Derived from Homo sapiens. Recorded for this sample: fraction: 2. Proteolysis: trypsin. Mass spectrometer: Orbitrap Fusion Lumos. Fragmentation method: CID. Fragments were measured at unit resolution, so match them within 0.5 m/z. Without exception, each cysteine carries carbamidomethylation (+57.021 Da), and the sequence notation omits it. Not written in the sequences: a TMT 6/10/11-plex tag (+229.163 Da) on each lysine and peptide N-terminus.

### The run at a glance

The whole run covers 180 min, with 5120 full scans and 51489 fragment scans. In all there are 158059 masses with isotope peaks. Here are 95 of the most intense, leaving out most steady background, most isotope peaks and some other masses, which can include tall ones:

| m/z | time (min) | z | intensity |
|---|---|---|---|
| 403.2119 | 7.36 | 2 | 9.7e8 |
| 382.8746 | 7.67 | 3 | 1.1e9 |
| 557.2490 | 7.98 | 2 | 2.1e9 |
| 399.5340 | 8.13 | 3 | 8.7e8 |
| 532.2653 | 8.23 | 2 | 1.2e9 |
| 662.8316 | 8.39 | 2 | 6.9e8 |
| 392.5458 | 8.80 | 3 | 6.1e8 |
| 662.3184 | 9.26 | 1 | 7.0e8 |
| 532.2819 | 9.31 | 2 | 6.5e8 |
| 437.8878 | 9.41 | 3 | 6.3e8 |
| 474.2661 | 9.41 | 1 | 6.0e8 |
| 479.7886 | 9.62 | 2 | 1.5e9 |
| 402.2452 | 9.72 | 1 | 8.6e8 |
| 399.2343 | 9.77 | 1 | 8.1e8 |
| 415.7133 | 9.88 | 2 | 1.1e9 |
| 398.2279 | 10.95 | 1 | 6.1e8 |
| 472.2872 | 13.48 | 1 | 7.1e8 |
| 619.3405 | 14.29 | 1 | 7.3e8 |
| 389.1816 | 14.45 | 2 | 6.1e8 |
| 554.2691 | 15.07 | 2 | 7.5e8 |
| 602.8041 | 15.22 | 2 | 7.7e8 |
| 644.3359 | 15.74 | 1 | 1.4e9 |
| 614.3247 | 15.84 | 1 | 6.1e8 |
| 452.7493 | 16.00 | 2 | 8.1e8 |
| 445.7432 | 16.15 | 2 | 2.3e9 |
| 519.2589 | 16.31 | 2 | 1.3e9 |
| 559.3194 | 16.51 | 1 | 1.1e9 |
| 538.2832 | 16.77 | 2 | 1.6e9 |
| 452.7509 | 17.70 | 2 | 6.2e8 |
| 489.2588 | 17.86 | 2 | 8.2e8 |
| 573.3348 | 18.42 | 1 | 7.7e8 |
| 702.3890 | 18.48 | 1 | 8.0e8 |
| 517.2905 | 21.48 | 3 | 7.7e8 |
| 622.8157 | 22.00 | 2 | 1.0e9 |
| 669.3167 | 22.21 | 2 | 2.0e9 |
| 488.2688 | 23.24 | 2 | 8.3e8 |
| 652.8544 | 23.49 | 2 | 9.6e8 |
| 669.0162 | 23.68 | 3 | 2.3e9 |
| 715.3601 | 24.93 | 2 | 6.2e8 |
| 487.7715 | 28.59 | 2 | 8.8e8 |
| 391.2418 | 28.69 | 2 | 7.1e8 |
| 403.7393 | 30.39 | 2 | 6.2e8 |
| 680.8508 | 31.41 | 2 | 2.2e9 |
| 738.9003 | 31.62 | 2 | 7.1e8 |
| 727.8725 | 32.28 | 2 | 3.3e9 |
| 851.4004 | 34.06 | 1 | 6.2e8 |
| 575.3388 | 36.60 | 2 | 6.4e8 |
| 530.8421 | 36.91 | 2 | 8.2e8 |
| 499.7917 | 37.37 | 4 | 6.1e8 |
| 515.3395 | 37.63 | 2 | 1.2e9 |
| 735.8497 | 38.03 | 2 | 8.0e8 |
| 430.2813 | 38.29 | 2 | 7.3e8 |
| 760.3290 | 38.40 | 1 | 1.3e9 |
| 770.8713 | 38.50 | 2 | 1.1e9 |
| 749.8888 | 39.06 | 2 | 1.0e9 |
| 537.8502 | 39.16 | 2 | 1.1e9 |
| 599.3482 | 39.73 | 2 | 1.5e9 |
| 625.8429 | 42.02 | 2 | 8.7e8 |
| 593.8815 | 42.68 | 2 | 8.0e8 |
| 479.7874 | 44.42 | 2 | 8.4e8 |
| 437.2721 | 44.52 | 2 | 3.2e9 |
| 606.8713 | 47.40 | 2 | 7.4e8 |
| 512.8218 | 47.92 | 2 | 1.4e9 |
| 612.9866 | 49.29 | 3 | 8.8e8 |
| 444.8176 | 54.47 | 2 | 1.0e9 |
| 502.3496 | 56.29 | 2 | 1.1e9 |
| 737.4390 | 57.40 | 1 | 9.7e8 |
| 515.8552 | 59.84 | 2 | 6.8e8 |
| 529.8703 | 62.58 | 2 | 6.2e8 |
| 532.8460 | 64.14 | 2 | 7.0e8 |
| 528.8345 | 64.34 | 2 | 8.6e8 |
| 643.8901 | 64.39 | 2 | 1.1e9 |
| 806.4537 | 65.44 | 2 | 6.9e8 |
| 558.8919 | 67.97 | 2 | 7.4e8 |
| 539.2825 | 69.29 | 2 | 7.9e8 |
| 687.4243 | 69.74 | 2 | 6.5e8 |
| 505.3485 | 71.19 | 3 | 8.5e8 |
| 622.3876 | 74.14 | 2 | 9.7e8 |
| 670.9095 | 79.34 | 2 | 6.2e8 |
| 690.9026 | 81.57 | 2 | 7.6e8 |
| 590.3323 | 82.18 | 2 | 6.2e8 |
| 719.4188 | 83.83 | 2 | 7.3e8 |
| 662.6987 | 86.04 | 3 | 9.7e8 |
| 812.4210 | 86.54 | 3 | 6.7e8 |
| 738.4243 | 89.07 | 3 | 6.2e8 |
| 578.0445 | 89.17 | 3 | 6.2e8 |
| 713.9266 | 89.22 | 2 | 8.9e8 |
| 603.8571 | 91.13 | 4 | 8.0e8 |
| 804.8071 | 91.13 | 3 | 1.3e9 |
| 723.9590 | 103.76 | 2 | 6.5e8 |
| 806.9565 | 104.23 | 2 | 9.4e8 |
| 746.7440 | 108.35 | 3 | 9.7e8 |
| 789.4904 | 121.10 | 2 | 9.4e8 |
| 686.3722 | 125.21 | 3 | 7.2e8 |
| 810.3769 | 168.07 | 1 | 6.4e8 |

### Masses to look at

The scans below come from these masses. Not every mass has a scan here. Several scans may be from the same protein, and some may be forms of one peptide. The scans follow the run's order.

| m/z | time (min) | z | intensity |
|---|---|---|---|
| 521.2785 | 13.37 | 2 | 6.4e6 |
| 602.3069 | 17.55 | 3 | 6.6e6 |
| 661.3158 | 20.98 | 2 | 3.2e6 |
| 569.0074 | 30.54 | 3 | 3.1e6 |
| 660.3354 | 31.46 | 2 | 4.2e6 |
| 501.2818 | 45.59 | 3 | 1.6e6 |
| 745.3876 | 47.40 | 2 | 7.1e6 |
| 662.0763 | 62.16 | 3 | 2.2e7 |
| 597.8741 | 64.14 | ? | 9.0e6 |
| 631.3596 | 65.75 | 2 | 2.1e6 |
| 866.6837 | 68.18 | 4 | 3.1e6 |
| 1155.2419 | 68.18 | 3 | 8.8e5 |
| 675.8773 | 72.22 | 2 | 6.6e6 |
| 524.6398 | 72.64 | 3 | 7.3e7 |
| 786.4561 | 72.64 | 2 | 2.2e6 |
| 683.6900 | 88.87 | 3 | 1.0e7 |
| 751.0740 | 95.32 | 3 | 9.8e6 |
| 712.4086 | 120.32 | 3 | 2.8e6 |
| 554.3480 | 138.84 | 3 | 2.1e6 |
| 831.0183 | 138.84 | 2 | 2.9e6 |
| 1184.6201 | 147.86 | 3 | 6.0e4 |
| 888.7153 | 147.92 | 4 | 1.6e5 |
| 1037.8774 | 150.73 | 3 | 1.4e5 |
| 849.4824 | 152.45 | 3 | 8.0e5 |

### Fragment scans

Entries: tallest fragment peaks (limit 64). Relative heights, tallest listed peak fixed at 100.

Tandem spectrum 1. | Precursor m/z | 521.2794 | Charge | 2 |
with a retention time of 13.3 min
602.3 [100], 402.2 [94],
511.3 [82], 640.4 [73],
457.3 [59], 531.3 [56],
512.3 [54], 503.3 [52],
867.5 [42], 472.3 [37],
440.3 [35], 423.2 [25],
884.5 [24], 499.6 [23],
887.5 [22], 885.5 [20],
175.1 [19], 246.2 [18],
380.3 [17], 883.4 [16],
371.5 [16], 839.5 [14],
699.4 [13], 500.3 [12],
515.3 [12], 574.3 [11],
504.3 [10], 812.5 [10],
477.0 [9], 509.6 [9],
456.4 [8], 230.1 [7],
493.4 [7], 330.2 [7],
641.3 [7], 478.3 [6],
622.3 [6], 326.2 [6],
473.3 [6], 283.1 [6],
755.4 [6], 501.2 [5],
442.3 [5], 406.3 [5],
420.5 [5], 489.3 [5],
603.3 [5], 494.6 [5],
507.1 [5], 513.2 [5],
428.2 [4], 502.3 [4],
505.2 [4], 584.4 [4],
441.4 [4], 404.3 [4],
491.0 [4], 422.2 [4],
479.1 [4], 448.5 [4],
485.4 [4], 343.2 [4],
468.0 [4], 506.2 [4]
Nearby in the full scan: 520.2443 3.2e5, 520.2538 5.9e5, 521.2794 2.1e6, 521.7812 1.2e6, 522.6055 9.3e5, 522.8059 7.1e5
ID: GDEAPPAR
P(correct): 99%
Protein: SH3 domain and tetratricopeptide repeat-containing protein 1 (SH3TC1, Q8TE82)
Assignments: 175.1 -> y1, 246.2 -> y2, 326.2 -> y3-NH3, 343.2 -> y3, 402.2 -> b2, 422.2 -> y4-H2O, 423.2 -> y4-NH3, 440.3 -> y4, 441.4 -> y4 M+1, 503.3 -> a3, 511.3 -> y5, 531.3 -> b3, 574.3 -> a4, 584.4 -> b4-H2O, 602.3 -> b4, 603.3 -> b4 M+1, 622.3 -> y6-H2O, 640.4 -> y6, 641.3 -> y6 M+1, 699.4 -> b5, 755.4 -> y7, 867.5 -> b7

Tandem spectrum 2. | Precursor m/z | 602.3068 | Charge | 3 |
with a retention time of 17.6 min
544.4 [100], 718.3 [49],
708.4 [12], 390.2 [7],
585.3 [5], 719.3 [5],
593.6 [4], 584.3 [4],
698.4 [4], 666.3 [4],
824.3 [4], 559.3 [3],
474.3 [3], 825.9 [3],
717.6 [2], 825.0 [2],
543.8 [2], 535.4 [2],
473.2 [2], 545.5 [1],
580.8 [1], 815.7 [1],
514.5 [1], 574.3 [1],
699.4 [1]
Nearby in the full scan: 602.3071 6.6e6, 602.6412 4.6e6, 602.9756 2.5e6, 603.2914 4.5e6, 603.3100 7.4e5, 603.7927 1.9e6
ID: EDEDPAKGDQSR
P(correct): 90%
Protein: SWI/SNF complex subunit SMARCC1 (SMARCC1, Q92922)
Assignments: 390.2 -> y3, 474.3 -> b2, 544.4 -> y8++, 585.3 -> b3-H2O, 666.3 -> y10++, 708.4 -> b9++, 718.3 -> b4, 719.3 -> b4 M+1

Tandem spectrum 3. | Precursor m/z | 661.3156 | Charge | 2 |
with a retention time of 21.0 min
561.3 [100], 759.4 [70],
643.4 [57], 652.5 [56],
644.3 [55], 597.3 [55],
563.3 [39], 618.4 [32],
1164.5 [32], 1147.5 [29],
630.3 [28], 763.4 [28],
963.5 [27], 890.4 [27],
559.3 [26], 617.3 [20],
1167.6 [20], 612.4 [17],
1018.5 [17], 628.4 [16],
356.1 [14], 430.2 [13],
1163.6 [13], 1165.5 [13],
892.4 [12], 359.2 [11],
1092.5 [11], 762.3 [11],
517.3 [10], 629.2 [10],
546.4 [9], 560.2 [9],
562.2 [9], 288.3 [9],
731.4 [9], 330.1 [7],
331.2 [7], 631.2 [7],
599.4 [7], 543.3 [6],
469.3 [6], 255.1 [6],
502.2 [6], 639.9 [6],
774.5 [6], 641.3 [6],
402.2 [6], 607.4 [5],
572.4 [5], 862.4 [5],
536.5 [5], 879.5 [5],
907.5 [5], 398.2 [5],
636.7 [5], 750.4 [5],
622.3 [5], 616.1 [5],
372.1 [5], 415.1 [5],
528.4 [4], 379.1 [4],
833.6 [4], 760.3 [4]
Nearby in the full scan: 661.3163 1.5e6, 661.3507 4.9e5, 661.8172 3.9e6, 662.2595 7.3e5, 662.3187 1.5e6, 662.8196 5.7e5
ID: EAEAEMQER
P(correct): 99%
Protein: Protein MCM10 homolog (MCM10, Q7L590)
Assignments: 359.2 -> b1, 402.2 -> a2, 430.2 -> b2, 559.3 -> b3, 560.2 -> b3 M+1, 563.3 -> y4, 612.4 -> b4-H2O, 630.3 -> b4, 631.2 -> b4 M+1, 652.5 -> parent-H2O++, 731.4 -> a5, 759.4 -> b5, 760.3 -> b5 M+1, 763.4 -> y6, 862.4 -> a6, 890.4 -> b6, 892.4 -> y7, 963.5 -> y8, 1018.5 -> b7, 1147.5 -> b8

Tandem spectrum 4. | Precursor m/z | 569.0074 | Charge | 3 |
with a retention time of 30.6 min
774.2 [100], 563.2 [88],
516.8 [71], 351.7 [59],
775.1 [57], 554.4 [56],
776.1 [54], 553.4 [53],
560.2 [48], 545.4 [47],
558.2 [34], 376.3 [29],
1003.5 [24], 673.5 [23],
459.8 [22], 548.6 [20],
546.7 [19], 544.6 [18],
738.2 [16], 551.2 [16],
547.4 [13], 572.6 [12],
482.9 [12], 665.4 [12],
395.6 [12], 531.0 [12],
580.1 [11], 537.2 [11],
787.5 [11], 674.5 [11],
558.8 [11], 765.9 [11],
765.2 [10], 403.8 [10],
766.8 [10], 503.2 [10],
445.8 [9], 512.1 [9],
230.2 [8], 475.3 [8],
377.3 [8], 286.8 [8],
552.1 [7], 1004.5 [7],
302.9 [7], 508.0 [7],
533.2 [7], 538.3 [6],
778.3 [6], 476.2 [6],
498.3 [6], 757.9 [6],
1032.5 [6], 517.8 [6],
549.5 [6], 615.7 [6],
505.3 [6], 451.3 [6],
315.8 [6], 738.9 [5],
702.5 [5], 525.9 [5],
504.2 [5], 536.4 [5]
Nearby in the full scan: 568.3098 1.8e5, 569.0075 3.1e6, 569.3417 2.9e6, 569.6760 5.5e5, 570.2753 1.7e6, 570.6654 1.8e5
ID: KDSENTPVK
P(correct): 99%
Protein: SWI/SNF complex subunit SMARCC1 (SMARCC1, Q92922)
Assignments: 286.8 -> y3++, 351.7 -> b2++, 376.3 -> y1, 377.3 -> y1 M+1, 395.6 -> b3++, 459.8 -> b4++, 475.3 -> y2, 516.8 -> b5++, 554.4 -> y3-H2O, 560.2 -> y8++, 563.2 -> parent-H2O+++, 572.6 -> y3, 665.4 -> b8++, 673.5 -> y4, 702.5 -> b2, 787.5 -> y5, 1003.5 -> y7, 1004.5 -> y7 M+1, 1032.5 -> b5

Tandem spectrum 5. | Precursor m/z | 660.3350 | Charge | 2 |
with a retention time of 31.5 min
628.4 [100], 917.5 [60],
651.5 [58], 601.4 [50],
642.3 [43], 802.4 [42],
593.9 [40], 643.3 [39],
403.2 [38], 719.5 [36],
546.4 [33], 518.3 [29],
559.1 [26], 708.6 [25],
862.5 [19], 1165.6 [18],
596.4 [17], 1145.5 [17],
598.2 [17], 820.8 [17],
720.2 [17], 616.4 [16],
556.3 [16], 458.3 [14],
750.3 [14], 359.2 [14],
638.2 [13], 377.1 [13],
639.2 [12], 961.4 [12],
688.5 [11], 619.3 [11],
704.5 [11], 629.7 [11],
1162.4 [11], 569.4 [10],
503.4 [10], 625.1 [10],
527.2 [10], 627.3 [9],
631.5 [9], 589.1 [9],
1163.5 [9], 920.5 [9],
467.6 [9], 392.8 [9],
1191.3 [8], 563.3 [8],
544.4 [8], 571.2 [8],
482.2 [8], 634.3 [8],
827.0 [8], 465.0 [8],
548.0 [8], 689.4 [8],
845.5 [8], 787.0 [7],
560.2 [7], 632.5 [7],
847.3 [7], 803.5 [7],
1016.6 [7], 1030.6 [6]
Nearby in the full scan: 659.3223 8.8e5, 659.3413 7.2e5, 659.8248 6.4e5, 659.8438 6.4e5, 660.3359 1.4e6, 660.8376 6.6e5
ID: EVTQDDLDR
P(correct): 99%
Protein: Mediator of RNA polymerase II transcription subunit 26 (MED26, O95402)
Assignments: 359.2 -> b1, 403.2 -> y3, 458.3 -> b2, 518.3 -> y4, 651.5 -> parent-H2O++, 802.4 -> b5, 803.5 -> b5 M+1, 845.5 -> y7-NH3, 862.5 -> y7, 917.5 -> b6, 961.4 -> y8, 1030.6 -> b7, 1145.5 -> b8

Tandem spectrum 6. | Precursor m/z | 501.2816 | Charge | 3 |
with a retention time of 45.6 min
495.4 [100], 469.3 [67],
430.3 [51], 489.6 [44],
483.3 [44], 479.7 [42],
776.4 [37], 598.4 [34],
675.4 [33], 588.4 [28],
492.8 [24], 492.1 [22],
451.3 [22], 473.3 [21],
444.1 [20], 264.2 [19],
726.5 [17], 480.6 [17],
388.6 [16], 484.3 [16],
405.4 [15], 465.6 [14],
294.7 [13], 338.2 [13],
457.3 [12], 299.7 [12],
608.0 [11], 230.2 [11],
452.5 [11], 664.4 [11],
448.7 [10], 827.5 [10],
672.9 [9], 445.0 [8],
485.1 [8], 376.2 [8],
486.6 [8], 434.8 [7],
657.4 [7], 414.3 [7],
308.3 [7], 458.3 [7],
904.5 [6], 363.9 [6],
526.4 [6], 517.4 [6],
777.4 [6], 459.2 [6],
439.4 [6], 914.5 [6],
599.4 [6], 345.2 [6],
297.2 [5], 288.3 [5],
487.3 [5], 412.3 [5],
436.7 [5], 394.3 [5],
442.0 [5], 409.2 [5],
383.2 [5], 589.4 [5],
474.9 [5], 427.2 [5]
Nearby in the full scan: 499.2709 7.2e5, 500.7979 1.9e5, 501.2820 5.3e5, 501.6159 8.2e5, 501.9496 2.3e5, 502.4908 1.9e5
ID: SLPAQTSHYLR
P(correct): 99%
Protein: SH3 domain and tetratricopeptide repeat-containing protein 1 (SH3TC1, Q8TE82)
Assignments: 288.3 -> y2, 294.7 -> y4++, 338.2 -> y5++, 363.9 -> b5++, 388.6 -> y6++, 405.4 -> b6-H2O++, 412.3 -> b2-H2O, 414.3 -> b6++, 430.3 -> b2, 451.3 -> y3, 495.4 -> parent-H2O+++, 526.4 -> b8++, 588.4 -> y4, 589.4 -> y4 M+1, 598.4 -> b4, 599.4 -> b4 M+1, 608.0 -> b9++, 664.4 -> b10++, 675.4 -> y5, 726.5 -> b5, 776.4 -> y6, 777.4 -> y6 M+1, 827.5 -> b6, 904.5 -> y7, 914.5 -> b7

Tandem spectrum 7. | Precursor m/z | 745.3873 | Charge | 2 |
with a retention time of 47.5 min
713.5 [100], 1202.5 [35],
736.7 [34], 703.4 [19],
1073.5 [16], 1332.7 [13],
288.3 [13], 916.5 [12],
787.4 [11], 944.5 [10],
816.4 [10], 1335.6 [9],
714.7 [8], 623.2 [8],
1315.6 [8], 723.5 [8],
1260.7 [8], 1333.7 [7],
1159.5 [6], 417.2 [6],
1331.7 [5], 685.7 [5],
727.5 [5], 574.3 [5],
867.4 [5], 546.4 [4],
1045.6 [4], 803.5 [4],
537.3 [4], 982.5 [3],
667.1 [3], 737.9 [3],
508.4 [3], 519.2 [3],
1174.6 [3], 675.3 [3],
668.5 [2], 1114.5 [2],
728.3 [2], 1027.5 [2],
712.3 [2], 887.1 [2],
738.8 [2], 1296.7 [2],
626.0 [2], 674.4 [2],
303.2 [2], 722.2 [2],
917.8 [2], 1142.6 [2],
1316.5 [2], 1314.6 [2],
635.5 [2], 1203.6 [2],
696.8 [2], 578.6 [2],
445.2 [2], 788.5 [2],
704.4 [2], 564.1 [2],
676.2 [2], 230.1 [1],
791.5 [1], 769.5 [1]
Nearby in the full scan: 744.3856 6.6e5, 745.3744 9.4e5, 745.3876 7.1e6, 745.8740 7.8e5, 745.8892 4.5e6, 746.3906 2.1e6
ID: TNEELQEELR
P(correct): 99%
Protein: Protein MCM10 homolog (MCM10, Q7L590)
Assignments: 288.3 -> y2, 303.2 -> a1, 445.2 -> b2, 574.3 -> b3, 674.4 -> y5, 675.3 -> a4, 703.4 -> b4, 704.4 -> b4 M+1, 736.7 -> parent-H2O++, 787.4 -> y6, 788.5 -> y6 M+1, 816.4 -> b5, 916.5 -> y7, 944.5 -> b6, 1027.5 -> y8-H2O, 1073.5 -> b7, 1159.5 -> y9, 1174.6 -> a8, 1202.5 -> b8, 1203.6 -> b8 M+1, 1315.6 -> b9, 1316.5 -> b9 M+1

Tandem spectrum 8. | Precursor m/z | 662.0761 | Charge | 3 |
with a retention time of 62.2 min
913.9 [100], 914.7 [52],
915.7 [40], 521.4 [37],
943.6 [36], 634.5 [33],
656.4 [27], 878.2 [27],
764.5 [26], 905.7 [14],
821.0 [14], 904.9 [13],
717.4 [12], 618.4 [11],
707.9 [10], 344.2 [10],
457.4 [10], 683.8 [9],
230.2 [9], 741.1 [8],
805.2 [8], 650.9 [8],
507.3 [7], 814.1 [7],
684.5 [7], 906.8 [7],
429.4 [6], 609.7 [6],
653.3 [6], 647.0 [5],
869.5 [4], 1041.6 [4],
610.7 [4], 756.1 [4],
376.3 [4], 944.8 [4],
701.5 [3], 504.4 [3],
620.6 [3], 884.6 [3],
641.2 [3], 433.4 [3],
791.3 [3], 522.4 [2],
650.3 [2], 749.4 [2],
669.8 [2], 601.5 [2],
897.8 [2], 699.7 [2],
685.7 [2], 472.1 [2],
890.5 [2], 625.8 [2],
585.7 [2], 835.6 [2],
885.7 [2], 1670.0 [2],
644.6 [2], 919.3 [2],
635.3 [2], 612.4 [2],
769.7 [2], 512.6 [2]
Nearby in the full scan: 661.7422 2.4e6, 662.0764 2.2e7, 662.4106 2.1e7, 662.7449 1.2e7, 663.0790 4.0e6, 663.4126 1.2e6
ID: NILNKPEVNQK
P(correct): 99%
Protein: Kinesin-like protein KIF11 (KIF11, P52732)
Assignments: 344.2 -> b1, 376.3 -> y1, 429.4 -> a2, 457.4 -> b2, 504.4 -> y2, 521.4 -> b5++, 618.4 -> y3, 634.5 -> b7++, 650.9 -> y7++, 683.8 -> b8++, 684.5 -> b4, 707.9 -> y8++, 717.4 -> y4, 741.1 -> b9++, 764.5 -> y9++, 805.2 -> b10++, 821.0 -> y10++, 943.6 -> y6, 944.8 -> y6 M+1, 1041.6 -> b5

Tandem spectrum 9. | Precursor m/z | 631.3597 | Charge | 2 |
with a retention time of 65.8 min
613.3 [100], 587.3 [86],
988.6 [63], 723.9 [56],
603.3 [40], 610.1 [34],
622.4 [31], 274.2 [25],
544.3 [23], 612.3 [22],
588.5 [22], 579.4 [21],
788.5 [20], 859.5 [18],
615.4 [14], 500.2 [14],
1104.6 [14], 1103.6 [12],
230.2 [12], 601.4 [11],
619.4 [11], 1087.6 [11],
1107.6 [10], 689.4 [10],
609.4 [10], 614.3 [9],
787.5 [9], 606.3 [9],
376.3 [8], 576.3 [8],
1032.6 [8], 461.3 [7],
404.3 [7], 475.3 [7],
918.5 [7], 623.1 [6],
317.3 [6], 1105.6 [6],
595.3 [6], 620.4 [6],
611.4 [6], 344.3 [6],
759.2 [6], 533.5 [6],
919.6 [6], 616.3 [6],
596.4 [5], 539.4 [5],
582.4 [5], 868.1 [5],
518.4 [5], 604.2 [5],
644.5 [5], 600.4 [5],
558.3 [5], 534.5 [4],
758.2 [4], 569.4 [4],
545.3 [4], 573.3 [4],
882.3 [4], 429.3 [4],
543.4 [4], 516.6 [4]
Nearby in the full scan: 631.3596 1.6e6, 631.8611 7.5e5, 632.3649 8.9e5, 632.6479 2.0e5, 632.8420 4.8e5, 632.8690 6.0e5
ID: NMTLVAEVR
P(correct): 99%
Protein: ATP-dependent RNA helicase DHX33 (DHX33, Q9H6R0)
Assignments: 274.2 -> y2, 344.3 -> b1, 475.3 -> b2, 558.3 -> b3-H2O, 573.3 -> y5, 576.3 -> b3, 622.4 -> parent-H2O++, 689.4 -> b4, 787.5 -> y7, 788.5 -> b5, 859.5 -> b6, 918.5 -> y8, 988.6 -> b7, 1087.6 -> b8

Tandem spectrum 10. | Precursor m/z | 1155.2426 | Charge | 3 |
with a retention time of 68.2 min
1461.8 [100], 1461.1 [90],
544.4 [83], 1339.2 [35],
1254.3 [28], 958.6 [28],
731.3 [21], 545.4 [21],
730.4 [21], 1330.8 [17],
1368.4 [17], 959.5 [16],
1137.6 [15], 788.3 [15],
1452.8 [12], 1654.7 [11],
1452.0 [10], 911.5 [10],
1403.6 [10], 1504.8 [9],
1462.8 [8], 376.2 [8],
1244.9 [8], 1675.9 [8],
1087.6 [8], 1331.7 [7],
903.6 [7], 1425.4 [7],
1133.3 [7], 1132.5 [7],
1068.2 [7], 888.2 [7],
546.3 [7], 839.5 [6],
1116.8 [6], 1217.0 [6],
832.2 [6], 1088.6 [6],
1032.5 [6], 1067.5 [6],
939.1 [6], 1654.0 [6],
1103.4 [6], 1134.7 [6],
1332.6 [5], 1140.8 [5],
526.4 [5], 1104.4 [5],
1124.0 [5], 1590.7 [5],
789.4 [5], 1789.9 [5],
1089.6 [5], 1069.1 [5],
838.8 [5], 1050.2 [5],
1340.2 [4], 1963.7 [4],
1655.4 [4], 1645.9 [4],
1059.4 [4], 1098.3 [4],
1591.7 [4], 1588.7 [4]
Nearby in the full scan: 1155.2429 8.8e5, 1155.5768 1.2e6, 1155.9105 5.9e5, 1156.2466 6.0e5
ID: GGTVADLDEQDEETVTAGGKEDEDPAK
P(correct): 99%
Protein: SWI/SNF complex subunit SMARCC1 (SMARCC1, Q92922)
Assignments: 376.2 -> y1, 544.4 -> y3 or b4, 730.4 -> b6, 788.3 -> y5 or y11++, 888.2 -> y13++, 903.6 -> y6, 958.6 -> b8, 959.5 -> b8 M+1, 1032.5 -> y7, 1067.5 -> y16++, 1087.6 -> b9, 1088.6 -> b9 M+1, 1330.8 -> b11, 1331.7 -> b11 M+1, 1403.6 -> b23++, 1425.4 -> y22++, 1461.1 -> y23++ or b24++, 1588.7 -> b13, 1675.9 -> y12

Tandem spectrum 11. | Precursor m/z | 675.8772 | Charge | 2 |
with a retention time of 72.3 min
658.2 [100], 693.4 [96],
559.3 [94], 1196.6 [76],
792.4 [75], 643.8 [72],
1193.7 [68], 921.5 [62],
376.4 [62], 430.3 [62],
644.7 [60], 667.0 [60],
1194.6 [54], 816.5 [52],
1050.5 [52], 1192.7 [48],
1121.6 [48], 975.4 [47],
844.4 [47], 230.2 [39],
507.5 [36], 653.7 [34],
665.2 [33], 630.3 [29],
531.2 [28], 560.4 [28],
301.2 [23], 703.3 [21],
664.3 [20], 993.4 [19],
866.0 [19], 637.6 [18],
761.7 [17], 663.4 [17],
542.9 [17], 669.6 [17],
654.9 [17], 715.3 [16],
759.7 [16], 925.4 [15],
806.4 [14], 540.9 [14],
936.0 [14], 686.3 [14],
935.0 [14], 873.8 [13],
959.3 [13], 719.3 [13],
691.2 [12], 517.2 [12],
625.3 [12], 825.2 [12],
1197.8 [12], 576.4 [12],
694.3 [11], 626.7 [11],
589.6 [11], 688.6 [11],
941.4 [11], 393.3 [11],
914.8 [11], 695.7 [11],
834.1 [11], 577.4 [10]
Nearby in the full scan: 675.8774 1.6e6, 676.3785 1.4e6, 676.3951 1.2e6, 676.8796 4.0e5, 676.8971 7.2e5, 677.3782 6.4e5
ID: AEEVWMK
P(correct): 99%
Protein: DNA repair endonuclease XPF (ERCC4, Q92889)
Assignments: 301.2 -> b1, 376.4 -> y1, 430.3 -> b2, 507.5 -> y2, 531.2 -> a3, 559.3 -> b3, 560.4 -> b3 M+1, 630.3 -> a4, 667.0 -> parent-H2O++, 693.4 -> y3, 694.3 -> y3 M+1, 792.4 -> y4, 844.4 -> b5, 921.5 -> y5, 975.4 -> b6, 1050.5 -> y6

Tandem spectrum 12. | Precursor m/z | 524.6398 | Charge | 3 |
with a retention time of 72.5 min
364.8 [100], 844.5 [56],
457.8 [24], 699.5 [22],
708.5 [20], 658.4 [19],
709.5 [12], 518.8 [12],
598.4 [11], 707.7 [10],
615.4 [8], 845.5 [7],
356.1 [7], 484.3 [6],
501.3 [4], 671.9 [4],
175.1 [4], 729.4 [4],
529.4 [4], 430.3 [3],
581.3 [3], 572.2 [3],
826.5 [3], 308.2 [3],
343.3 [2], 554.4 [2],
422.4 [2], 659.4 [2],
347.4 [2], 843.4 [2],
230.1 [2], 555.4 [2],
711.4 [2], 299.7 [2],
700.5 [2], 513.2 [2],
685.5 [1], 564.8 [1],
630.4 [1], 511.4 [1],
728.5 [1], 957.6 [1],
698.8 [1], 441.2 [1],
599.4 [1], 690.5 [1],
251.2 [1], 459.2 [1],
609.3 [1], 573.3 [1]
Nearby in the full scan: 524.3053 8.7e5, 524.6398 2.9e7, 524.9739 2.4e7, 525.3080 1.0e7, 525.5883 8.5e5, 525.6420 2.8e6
ID: LSVEADINGLRR
P(correct): 99%
Protein: Keratin, type I cytoskeletal 17 (KRT17, Q04695) (or a close relative)
Assignments: 175.1 -> y1, 308.2 -> y5++, 343.3 -> b1, 364.8 -> y6++, 422.4 -> y7++, 430.3 -> b2, 457.8 -> y8++, 484.3 -> y4-NH3, 501.3 -> y4, 518.8 -> parent-H2O+++, 529.4 -> b3, 598.4 -> y5-NH3, 599.4 -> y5-NH3 M+1, 658.4 -> b4, 659.4 -> b4 M+1, 699.5 -> b11++, 728.5 -> y6, 729.4 -> b5, 843.4 -> y7, 844.5 -> b6, 845.5 -> b6 M+1, 957.6 -> b7

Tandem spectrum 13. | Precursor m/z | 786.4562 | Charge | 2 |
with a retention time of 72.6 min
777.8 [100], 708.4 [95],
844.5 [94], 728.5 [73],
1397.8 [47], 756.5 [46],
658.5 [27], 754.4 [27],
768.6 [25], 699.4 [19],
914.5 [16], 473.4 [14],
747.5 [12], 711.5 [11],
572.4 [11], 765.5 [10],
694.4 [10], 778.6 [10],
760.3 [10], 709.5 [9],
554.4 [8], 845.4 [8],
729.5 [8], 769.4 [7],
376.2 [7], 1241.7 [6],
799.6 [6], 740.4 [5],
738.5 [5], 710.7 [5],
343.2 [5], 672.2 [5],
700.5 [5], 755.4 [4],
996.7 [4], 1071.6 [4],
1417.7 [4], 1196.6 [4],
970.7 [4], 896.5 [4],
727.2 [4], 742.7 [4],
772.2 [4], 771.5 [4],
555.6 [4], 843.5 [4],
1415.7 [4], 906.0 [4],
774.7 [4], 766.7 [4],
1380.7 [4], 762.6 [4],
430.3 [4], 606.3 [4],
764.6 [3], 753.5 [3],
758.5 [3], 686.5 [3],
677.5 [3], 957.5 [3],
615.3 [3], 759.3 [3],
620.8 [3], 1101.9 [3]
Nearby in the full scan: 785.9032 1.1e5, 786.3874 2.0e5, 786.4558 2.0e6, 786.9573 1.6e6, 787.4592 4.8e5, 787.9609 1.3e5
Same neutral mass as scan 12, in a different charge state and at about the same time. The peaks in common include that scan's b2, b4, b5, b6, b7, b11++, y6 and y7.
ID: LSVEADINGLRR
P(correct): 99%
Protein: Keratin, type I cytoskeletal 17 (KRT17, Q04695) (or a close relative)
Assignments: 343.2 -> b1, 430.3 -> b2, 658.5 -> b4, 699.4 -> b11++, 711.5 -> b5-H2O or y6-NH3, 728.5 -> y6, 729.5 -> b5, 777.8 -> parent-H2O++, 843.5 -> y7, 844.5 -> b6, 845.4 -> b6 M+1, 896.5 -> y8-H2O, 914.5 -> y8, 957.5 -> b7, 1071.6 -> b8, 1241.7 -> b10, 1380.7 -> b11-NH3, 1397.8 -> b11

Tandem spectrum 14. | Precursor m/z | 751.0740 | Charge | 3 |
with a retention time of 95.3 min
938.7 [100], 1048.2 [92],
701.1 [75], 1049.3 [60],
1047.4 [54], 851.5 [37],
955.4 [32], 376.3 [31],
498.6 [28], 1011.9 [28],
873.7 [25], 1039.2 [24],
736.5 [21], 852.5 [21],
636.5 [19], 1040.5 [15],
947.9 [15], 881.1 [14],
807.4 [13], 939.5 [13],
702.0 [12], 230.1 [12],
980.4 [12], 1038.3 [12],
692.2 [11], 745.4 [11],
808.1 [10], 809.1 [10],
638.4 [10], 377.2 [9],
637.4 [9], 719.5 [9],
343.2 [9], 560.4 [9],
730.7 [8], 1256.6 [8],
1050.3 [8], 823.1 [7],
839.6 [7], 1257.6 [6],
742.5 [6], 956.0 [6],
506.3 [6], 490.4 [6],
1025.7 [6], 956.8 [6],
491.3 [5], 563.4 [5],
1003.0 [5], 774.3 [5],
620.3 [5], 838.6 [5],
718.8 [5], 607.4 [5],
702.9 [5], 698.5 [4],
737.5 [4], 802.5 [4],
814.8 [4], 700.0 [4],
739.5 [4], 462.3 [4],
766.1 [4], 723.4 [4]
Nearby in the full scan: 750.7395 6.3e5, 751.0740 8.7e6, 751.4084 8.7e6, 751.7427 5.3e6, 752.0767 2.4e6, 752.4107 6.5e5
ID: LYTEDEFEKFDK
P(correct): 99%
Protein: ATP-dependent RNA helicase DHX33 (DHX33, Q9H6R0)
Assignments: 343.2 -> b1, 376.3 -> y1, 377.2 -> y1 M+1, 498.6 -> y4++, 506.3 -> b2, 607.4 -> b3, 636.5 -> y6++, 638.4 -> y3, 701.1 -> y7++, 736.5 -> b4, 737.5 -> b4 M+1, 745.4 -> parent-H2O+++, 807.4 -> b9++, 823.1 -> y9++, 851.5 -> b5, 852.5 -> b5 M+1, 873.7 -> y10++, 881.1 -> b10++, 938.7 -> b11++, 955.4 -> y11++, 980.4 -> b6, 1256.6 -> b8, 1257.6 -> b8 M+1

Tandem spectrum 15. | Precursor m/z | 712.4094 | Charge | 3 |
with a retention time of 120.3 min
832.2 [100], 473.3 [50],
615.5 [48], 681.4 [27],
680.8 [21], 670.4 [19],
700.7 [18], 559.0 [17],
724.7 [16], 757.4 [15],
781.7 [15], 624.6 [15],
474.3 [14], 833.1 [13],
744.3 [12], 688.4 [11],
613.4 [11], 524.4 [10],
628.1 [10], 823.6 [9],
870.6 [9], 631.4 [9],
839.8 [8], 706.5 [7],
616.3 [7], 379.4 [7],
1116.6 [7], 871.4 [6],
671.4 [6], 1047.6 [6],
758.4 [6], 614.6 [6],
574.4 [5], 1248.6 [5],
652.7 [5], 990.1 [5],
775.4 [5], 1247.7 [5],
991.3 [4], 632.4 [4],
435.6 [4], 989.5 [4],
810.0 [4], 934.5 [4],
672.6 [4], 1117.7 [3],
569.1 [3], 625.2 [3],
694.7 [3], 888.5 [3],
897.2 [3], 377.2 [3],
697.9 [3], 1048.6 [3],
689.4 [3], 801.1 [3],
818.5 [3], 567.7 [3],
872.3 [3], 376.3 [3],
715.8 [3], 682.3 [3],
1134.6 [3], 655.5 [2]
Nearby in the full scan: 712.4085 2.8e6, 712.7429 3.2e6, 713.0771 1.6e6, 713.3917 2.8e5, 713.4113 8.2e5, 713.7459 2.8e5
ID: FLGDSANLSILSGGTPK
P(correct): 99%
Protein: M-phase inducer phosphatase 3 (CDC25C, P30307)
Assignments: 376.3 -> y1, 377.2 -> b1, 473.3 -> y2, 474.3 -> y2 M+1, 524.4 -> b8++, 559.0 -> b9-H2O++, 574.4 -> y3, 613.4 -> y4-H2O, 614.6 -> y4-H2O M+1, 615.5 -> b10-H2O++, 624.6 -> b10++, 631.4 -> y4, 632.4 -> y4 M+1, 670.4 -> y5-H2O, 680.8 -> b11++, 688.4 -> y5, 689.4 -> y5 M+1, 724.7 -> b12++, 757.4 -> y6-H2O, 775.4 -> y6, 781.7 -> b14++, 823.6 -> y15++, 832.2 -> b15++, 870.6 -> y7-H2O, 871.4 -> y7-H2O M+1, 888.5 -> y7, 934.5 -> b7, 1047.6 -> b8, 1048.6 -> b8 M+1, 1116.6 -> b9-H2O, 1117.7 -> b9-H2O M+1, 1134.6 -> b9, 1247.7 -> b10

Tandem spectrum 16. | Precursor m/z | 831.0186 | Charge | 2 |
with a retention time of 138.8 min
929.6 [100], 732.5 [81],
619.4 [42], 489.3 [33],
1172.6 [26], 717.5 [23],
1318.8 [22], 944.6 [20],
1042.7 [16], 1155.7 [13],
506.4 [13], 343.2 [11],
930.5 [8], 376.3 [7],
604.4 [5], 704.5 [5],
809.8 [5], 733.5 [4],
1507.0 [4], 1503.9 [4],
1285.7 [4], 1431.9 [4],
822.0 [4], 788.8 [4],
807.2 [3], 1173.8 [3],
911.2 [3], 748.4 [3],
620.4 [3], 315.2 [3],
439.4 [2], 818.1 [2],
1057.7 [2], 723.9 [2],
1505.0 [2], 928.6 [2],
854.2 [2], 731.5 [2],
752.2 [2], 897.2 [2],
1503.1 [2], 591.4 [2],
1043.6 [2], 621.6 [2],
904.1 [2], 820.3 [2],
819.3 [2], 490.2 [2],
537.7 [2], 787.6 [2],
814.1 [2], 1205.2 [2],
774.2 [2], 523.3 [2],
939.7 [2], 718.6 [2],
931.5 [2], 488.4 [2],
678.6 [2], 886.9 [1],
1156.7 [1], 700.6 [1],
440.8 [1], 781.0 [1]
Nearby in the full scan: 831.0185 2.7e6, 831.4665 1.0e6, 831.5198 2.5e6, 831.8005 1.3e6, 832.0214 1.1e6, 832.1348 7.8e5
ID: IYLIPDIDLK
P(correct): 99%
Protein: SWI/SNF complex subunit SMARCC1 (SMARCC1, Q92922)
Assignments: 315.2 -> a1, 343.2 -> b1, 376.3 -> y1, 489.3 -> y2, 490.2 -> y2 M+1, 506.4 -> b2, 591.4 -> a3, 604.4 -> y3, 619.4 -> b3, 620.4 -> b3 M+1, 704.5 -> a4, 717.5 -> y4, 718.6 -> y4 M+1, 732.5 -> b4, 733.5 -> b4 M+1, 822.0 -> parent-H2O++, 929.6 -> y6, 930.5 -> y6 M+1, 944.6 -> b6, 1042.7 -> y7, 1043.6 -> y7 M+1, 1057.7 -> b7, 1155.7 -> y8, 1156.7 -> y8 M+1, 1172.6 -> b8, 1173.8 -> b8 M+1, 1285.7 -> b9, 1318.8 -> y9

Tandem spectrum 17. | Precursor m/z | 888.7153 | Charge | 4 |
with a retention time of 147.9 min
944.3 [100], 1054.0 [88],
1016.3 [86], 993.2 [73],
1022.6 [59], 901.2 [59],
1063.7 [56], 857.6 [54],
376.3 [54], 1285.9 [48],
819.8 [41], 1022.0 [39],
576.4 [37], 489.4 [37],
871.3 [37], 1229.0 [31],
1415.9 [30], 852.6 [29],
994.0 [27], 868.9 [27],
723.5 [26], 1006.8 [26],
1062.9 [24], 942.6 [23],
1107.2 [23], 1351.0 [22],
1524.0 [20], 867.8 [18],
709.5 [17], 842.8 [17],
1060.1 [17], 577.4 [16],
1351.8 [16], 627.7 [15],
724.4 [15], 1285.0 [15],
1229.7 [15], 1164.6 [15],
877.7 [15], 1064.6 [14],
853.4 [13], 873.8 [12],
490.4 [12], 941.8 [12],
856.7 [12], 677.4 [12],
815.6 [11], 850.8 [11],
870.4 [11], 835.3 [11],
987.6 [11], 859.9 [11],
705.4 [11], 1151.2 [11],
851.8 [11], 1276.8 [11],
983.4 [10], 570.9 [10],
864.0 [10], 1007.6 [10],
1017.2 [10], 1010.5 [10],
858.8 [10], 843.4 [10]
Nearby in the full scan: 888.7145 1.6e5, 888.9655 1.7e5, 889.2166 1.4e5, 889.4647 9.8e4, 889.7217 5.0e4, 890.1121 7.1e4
ID: LDKNPNLGEDQAEEISDELMEFSLK
P(correct): 99%
Protein: M-phase inducer phosphatase 3 (CDC25C, P30307)
Assignments: 376.3 -> y1, 489.4 -> y2, 490.4 -> y2 M+1, 570.9 -> b6++, 576.4 -> y3, 577.4 -> y3 M+1, 723.5 -> y4, 724.4 -> y4 M+1, 815.6 -> b3, 852.6 -> y5, 853.4 -> y5 M+1, 877.7 -> b12++, 1006.8 -> b14++, 1229.0 -> b18++, 1351.0 -> b20++

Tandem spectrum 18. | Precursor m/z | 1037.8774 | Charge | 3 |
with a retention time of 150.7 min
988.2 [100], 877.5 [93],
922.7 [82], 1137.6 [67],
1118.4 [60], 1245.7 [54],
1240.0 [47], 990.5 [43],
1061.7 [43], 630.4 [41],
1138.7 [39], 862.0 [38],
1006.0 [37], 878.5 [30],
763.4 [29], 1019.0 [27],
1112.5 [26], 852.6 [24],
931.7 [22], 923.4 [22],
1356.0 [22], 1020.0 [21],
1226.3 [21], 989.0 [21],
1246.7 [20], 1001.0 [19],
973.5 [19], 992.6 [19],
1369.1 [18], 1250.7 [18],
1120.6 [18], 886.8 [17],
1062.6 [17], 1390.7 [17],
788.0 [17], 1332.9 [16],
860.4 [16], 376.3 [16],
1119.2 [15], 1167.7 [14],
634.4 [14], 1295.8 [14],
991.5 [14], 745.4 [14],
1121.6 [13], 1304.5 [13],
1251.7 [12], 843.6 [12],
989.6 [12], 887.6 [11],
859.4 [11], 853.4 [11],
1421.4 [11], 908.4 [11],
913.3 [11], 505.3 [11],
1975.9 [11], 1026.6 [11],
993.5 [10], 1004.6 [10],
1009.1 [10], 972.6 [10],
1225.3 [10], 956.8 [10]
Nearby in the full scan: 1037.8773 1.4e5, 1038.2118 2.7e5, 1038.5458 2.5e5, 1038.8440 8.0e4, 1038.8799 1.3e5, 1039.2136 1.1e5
ID: SSLISM(ox)QGPVSELESAIFLNEEEK
P(correct): 99%
Protein: SH3 domain and tetratricopeptide repeat-containing protein 1 (SH3TC1, Q8TE82)
Assignments: 376.3 -> y1, 505.3 -> y2, 630.4 -> b4, 634.4 -> y3, 745.4 -> y4-H2O, 763.4 -> y4, 788.0 -> b13++, 843.6 -> b14-H2O++, 852.6 -> b14++, 859.4 -> y5-H2O, 860.4 -> y5-NH3, 877.5 -> y5, 878.5 -> y5 M+1, 922.7 -> b16-H2O++, 931.7 -> b16++, 972.6 -> y6-H2O, 973.5 -> y6-NH3, 988.2 -> b17++, 990.5 -> y6, 991.5 -> y6 M+1, 992.6 -> b7, 993.5 -> b7 M+1, 1061.7 -> b18++, 1118.4 -> b19++, 1120.6 -> y7-NH3, 1121.6 -> y7-NH3 M+1, 1137.6 -> y7, 1138.7 -> y7 M+1, 1240.0 -> b21++, 1245.7 -> b10, 1246.7 -> b10 M+1, 1250.7 -> y8, 1251.7 -> y8 M+1, 1369.1 -> b23++, 1390.7 -> y10-H2O

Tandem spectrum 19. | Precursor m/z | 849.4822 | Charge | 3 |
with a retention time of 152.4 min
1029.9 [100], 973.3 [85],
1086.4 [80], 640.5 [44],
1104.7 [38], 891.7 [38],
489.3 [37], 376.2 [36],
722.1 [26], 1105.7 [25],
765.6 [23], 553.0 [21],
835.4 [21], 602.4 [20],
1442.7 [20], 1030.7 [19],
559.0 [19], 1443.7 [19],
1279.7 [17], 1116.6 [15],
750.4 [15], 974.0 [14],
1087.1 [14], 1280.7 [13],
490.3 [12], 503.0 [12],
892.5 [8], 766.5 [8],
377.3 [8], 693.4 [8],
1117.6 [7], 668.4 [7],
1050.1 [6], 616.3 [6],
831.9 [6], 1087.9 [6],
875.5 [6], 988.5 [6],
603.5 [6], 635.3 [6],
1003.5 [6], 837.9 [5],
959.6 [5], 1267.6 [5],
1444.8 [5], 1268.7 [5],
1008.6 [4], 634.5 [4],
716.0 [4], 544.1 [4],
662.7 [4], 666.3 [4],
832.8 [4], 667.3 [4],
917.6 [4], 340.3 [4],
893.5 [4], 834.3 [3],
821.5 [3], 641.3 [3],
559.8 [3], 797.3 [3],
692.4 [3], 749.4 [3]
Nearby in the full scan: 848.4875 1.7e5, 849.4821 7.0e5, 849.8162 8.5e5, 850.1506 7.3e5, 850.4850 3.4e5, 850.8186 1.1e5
ID: SLNQYPALYYPELYILK
P(correct): 99%
Protein: M-phase inducer phosphatase 3 (CDC25C, P30307)
Assignments: 376.2 -> y1, 377.3 -> y1 M+1, 489.3 -> y2, 490.3 -> y2 M+1, 553.0 -> y7++, 559.0 -> b8++, 602.4 -> y3, 603.5 -> y3 M+1, 634.5 -> y8++, 640.5 -> b9++, 716.0 -> y9++, 722.1 -> b10++, 765.6 -> y4, 766.5 -> y4 M+1, 835.4 -> b5 or b12++, 891.7 -> b13++, 973.3 -> b14++, 1003.5 -> b7, 1029.9 -> b15++, 1050.1 -> y15-H2O++, 1086.4 -> b16++, 1104.7 -> y7, 1105.7 -> y7 M+1, 1116.6 -> b8, 1117.6 -> b8 M+1, 1267.6 -> y8, 1268.7 -> y8 M+1, 1279.7 -> b9, 1280.7 -> b9 M+1, 1442.7 -> b10, 1443.7 -> b10 M+1

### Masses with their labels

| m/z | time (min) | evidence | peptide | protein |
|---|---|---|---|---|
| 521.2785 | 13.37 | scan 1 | GDEAPPAR | SH3TC1 |
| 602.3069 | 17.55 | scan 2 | EDEDPAKGDQSR | SMARCC1 |
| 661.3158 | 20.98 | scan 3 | EAEAEMQER | MCM10 |
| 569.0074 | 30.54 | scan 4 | KDSENTPVK | SMARCC1 |
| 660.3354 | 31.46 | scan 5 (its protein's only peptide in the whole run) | EVTQDDLDR | MED26 (rests on one peptide) |
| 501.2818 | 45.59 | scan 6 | SLPAQTSHYLR | SH3TC1 |
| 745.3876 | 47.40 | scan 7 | TNEELQEELR | MCM10 |
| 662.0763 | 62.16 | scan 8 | NILNKPEVNQK | KIF11 |
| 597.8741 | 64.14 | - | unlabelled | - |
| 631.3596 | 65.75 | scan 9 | NMTLVAEVR | DHX33 |
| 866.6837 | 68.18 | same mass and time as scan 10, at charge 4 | GGTVADLDEQDEETVTAGGKEDEDPAK | SMARCC1 |
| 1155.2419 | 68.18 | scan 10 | GGTVADLDEQDEETVTAGGKEDEDPAK | SMARCC1 |
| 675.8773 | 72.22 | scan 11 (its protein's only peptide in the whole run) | AEEVWMK | ERCC4 (rests on one peptide) |
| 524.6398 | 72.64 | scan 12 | LSVEADINGLRR | KRT17 (or a close relative) |
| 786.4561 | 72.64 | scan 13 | LSVEADINGLRR | KRT17 (or a close relative) |
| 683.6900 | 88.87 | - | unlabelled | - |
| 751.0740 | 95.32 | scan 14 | LYTEDEFEKFDK | DHX33 |
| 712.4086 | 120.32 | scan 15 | FLGDSANLSILSGGTPK | CDC25C |
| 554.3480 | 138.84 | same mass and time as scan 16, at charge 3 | IYLIPDIDLK | SMARCC1 |
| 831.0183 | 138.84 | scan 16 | IYLIPDIDLK | SMARCC1 |
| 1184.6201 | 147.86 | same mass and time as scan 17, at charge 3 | LDKNPNLGEDQAEEISDELMEFSLK | CDC25C |
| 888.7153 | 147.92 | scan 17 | LDKNPNLGEDQAEEISDELMEFSLK | CDC25C |
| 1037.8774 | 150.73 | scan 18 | SSLISM(ox)QGPVSELESAIFLNEEEK | SH3TC1 |
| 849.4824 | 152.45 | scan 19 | SLNQYPALYYPELYILK | CDC25C |

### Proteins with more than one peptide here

- Scans 1, 6 and 18: 3 peptides of SH3 domain and tetratricopeptide repeat-containing protein 1 (SH3TC1, Q8TE82). These scans cover residues 57-64, 360-383 and 760-770 of its 1336 residues.
- Scans 2, 4, 10 and 16: 4 peptides of SWI/SNF complex subunit SMARCC1 (SMARCC1, Q92922). These scans cover residues 170-179 and 393-433 of its 1105 residues.
- Scans 3 and 7: 2 peptides of Protein MCM10 homolog (MCM10, Q7L590). These scans cover residues 111-120 and 747-755 of its 875 residues.
- Scans 9 and 14: 2 peptides of ATP-dependent RNA helicase DHX33 (DHX33, Q9H6R0). These scans cover residues 417-428 and 588-596 of its 707 residues.
- Scans 15, 17 and 19: 3 peptides of M-phase inducer phosphatase 3 (CDC25C, P30307). These scans cover residues 53-69, 176-200 and 397-413 of its 473 residues.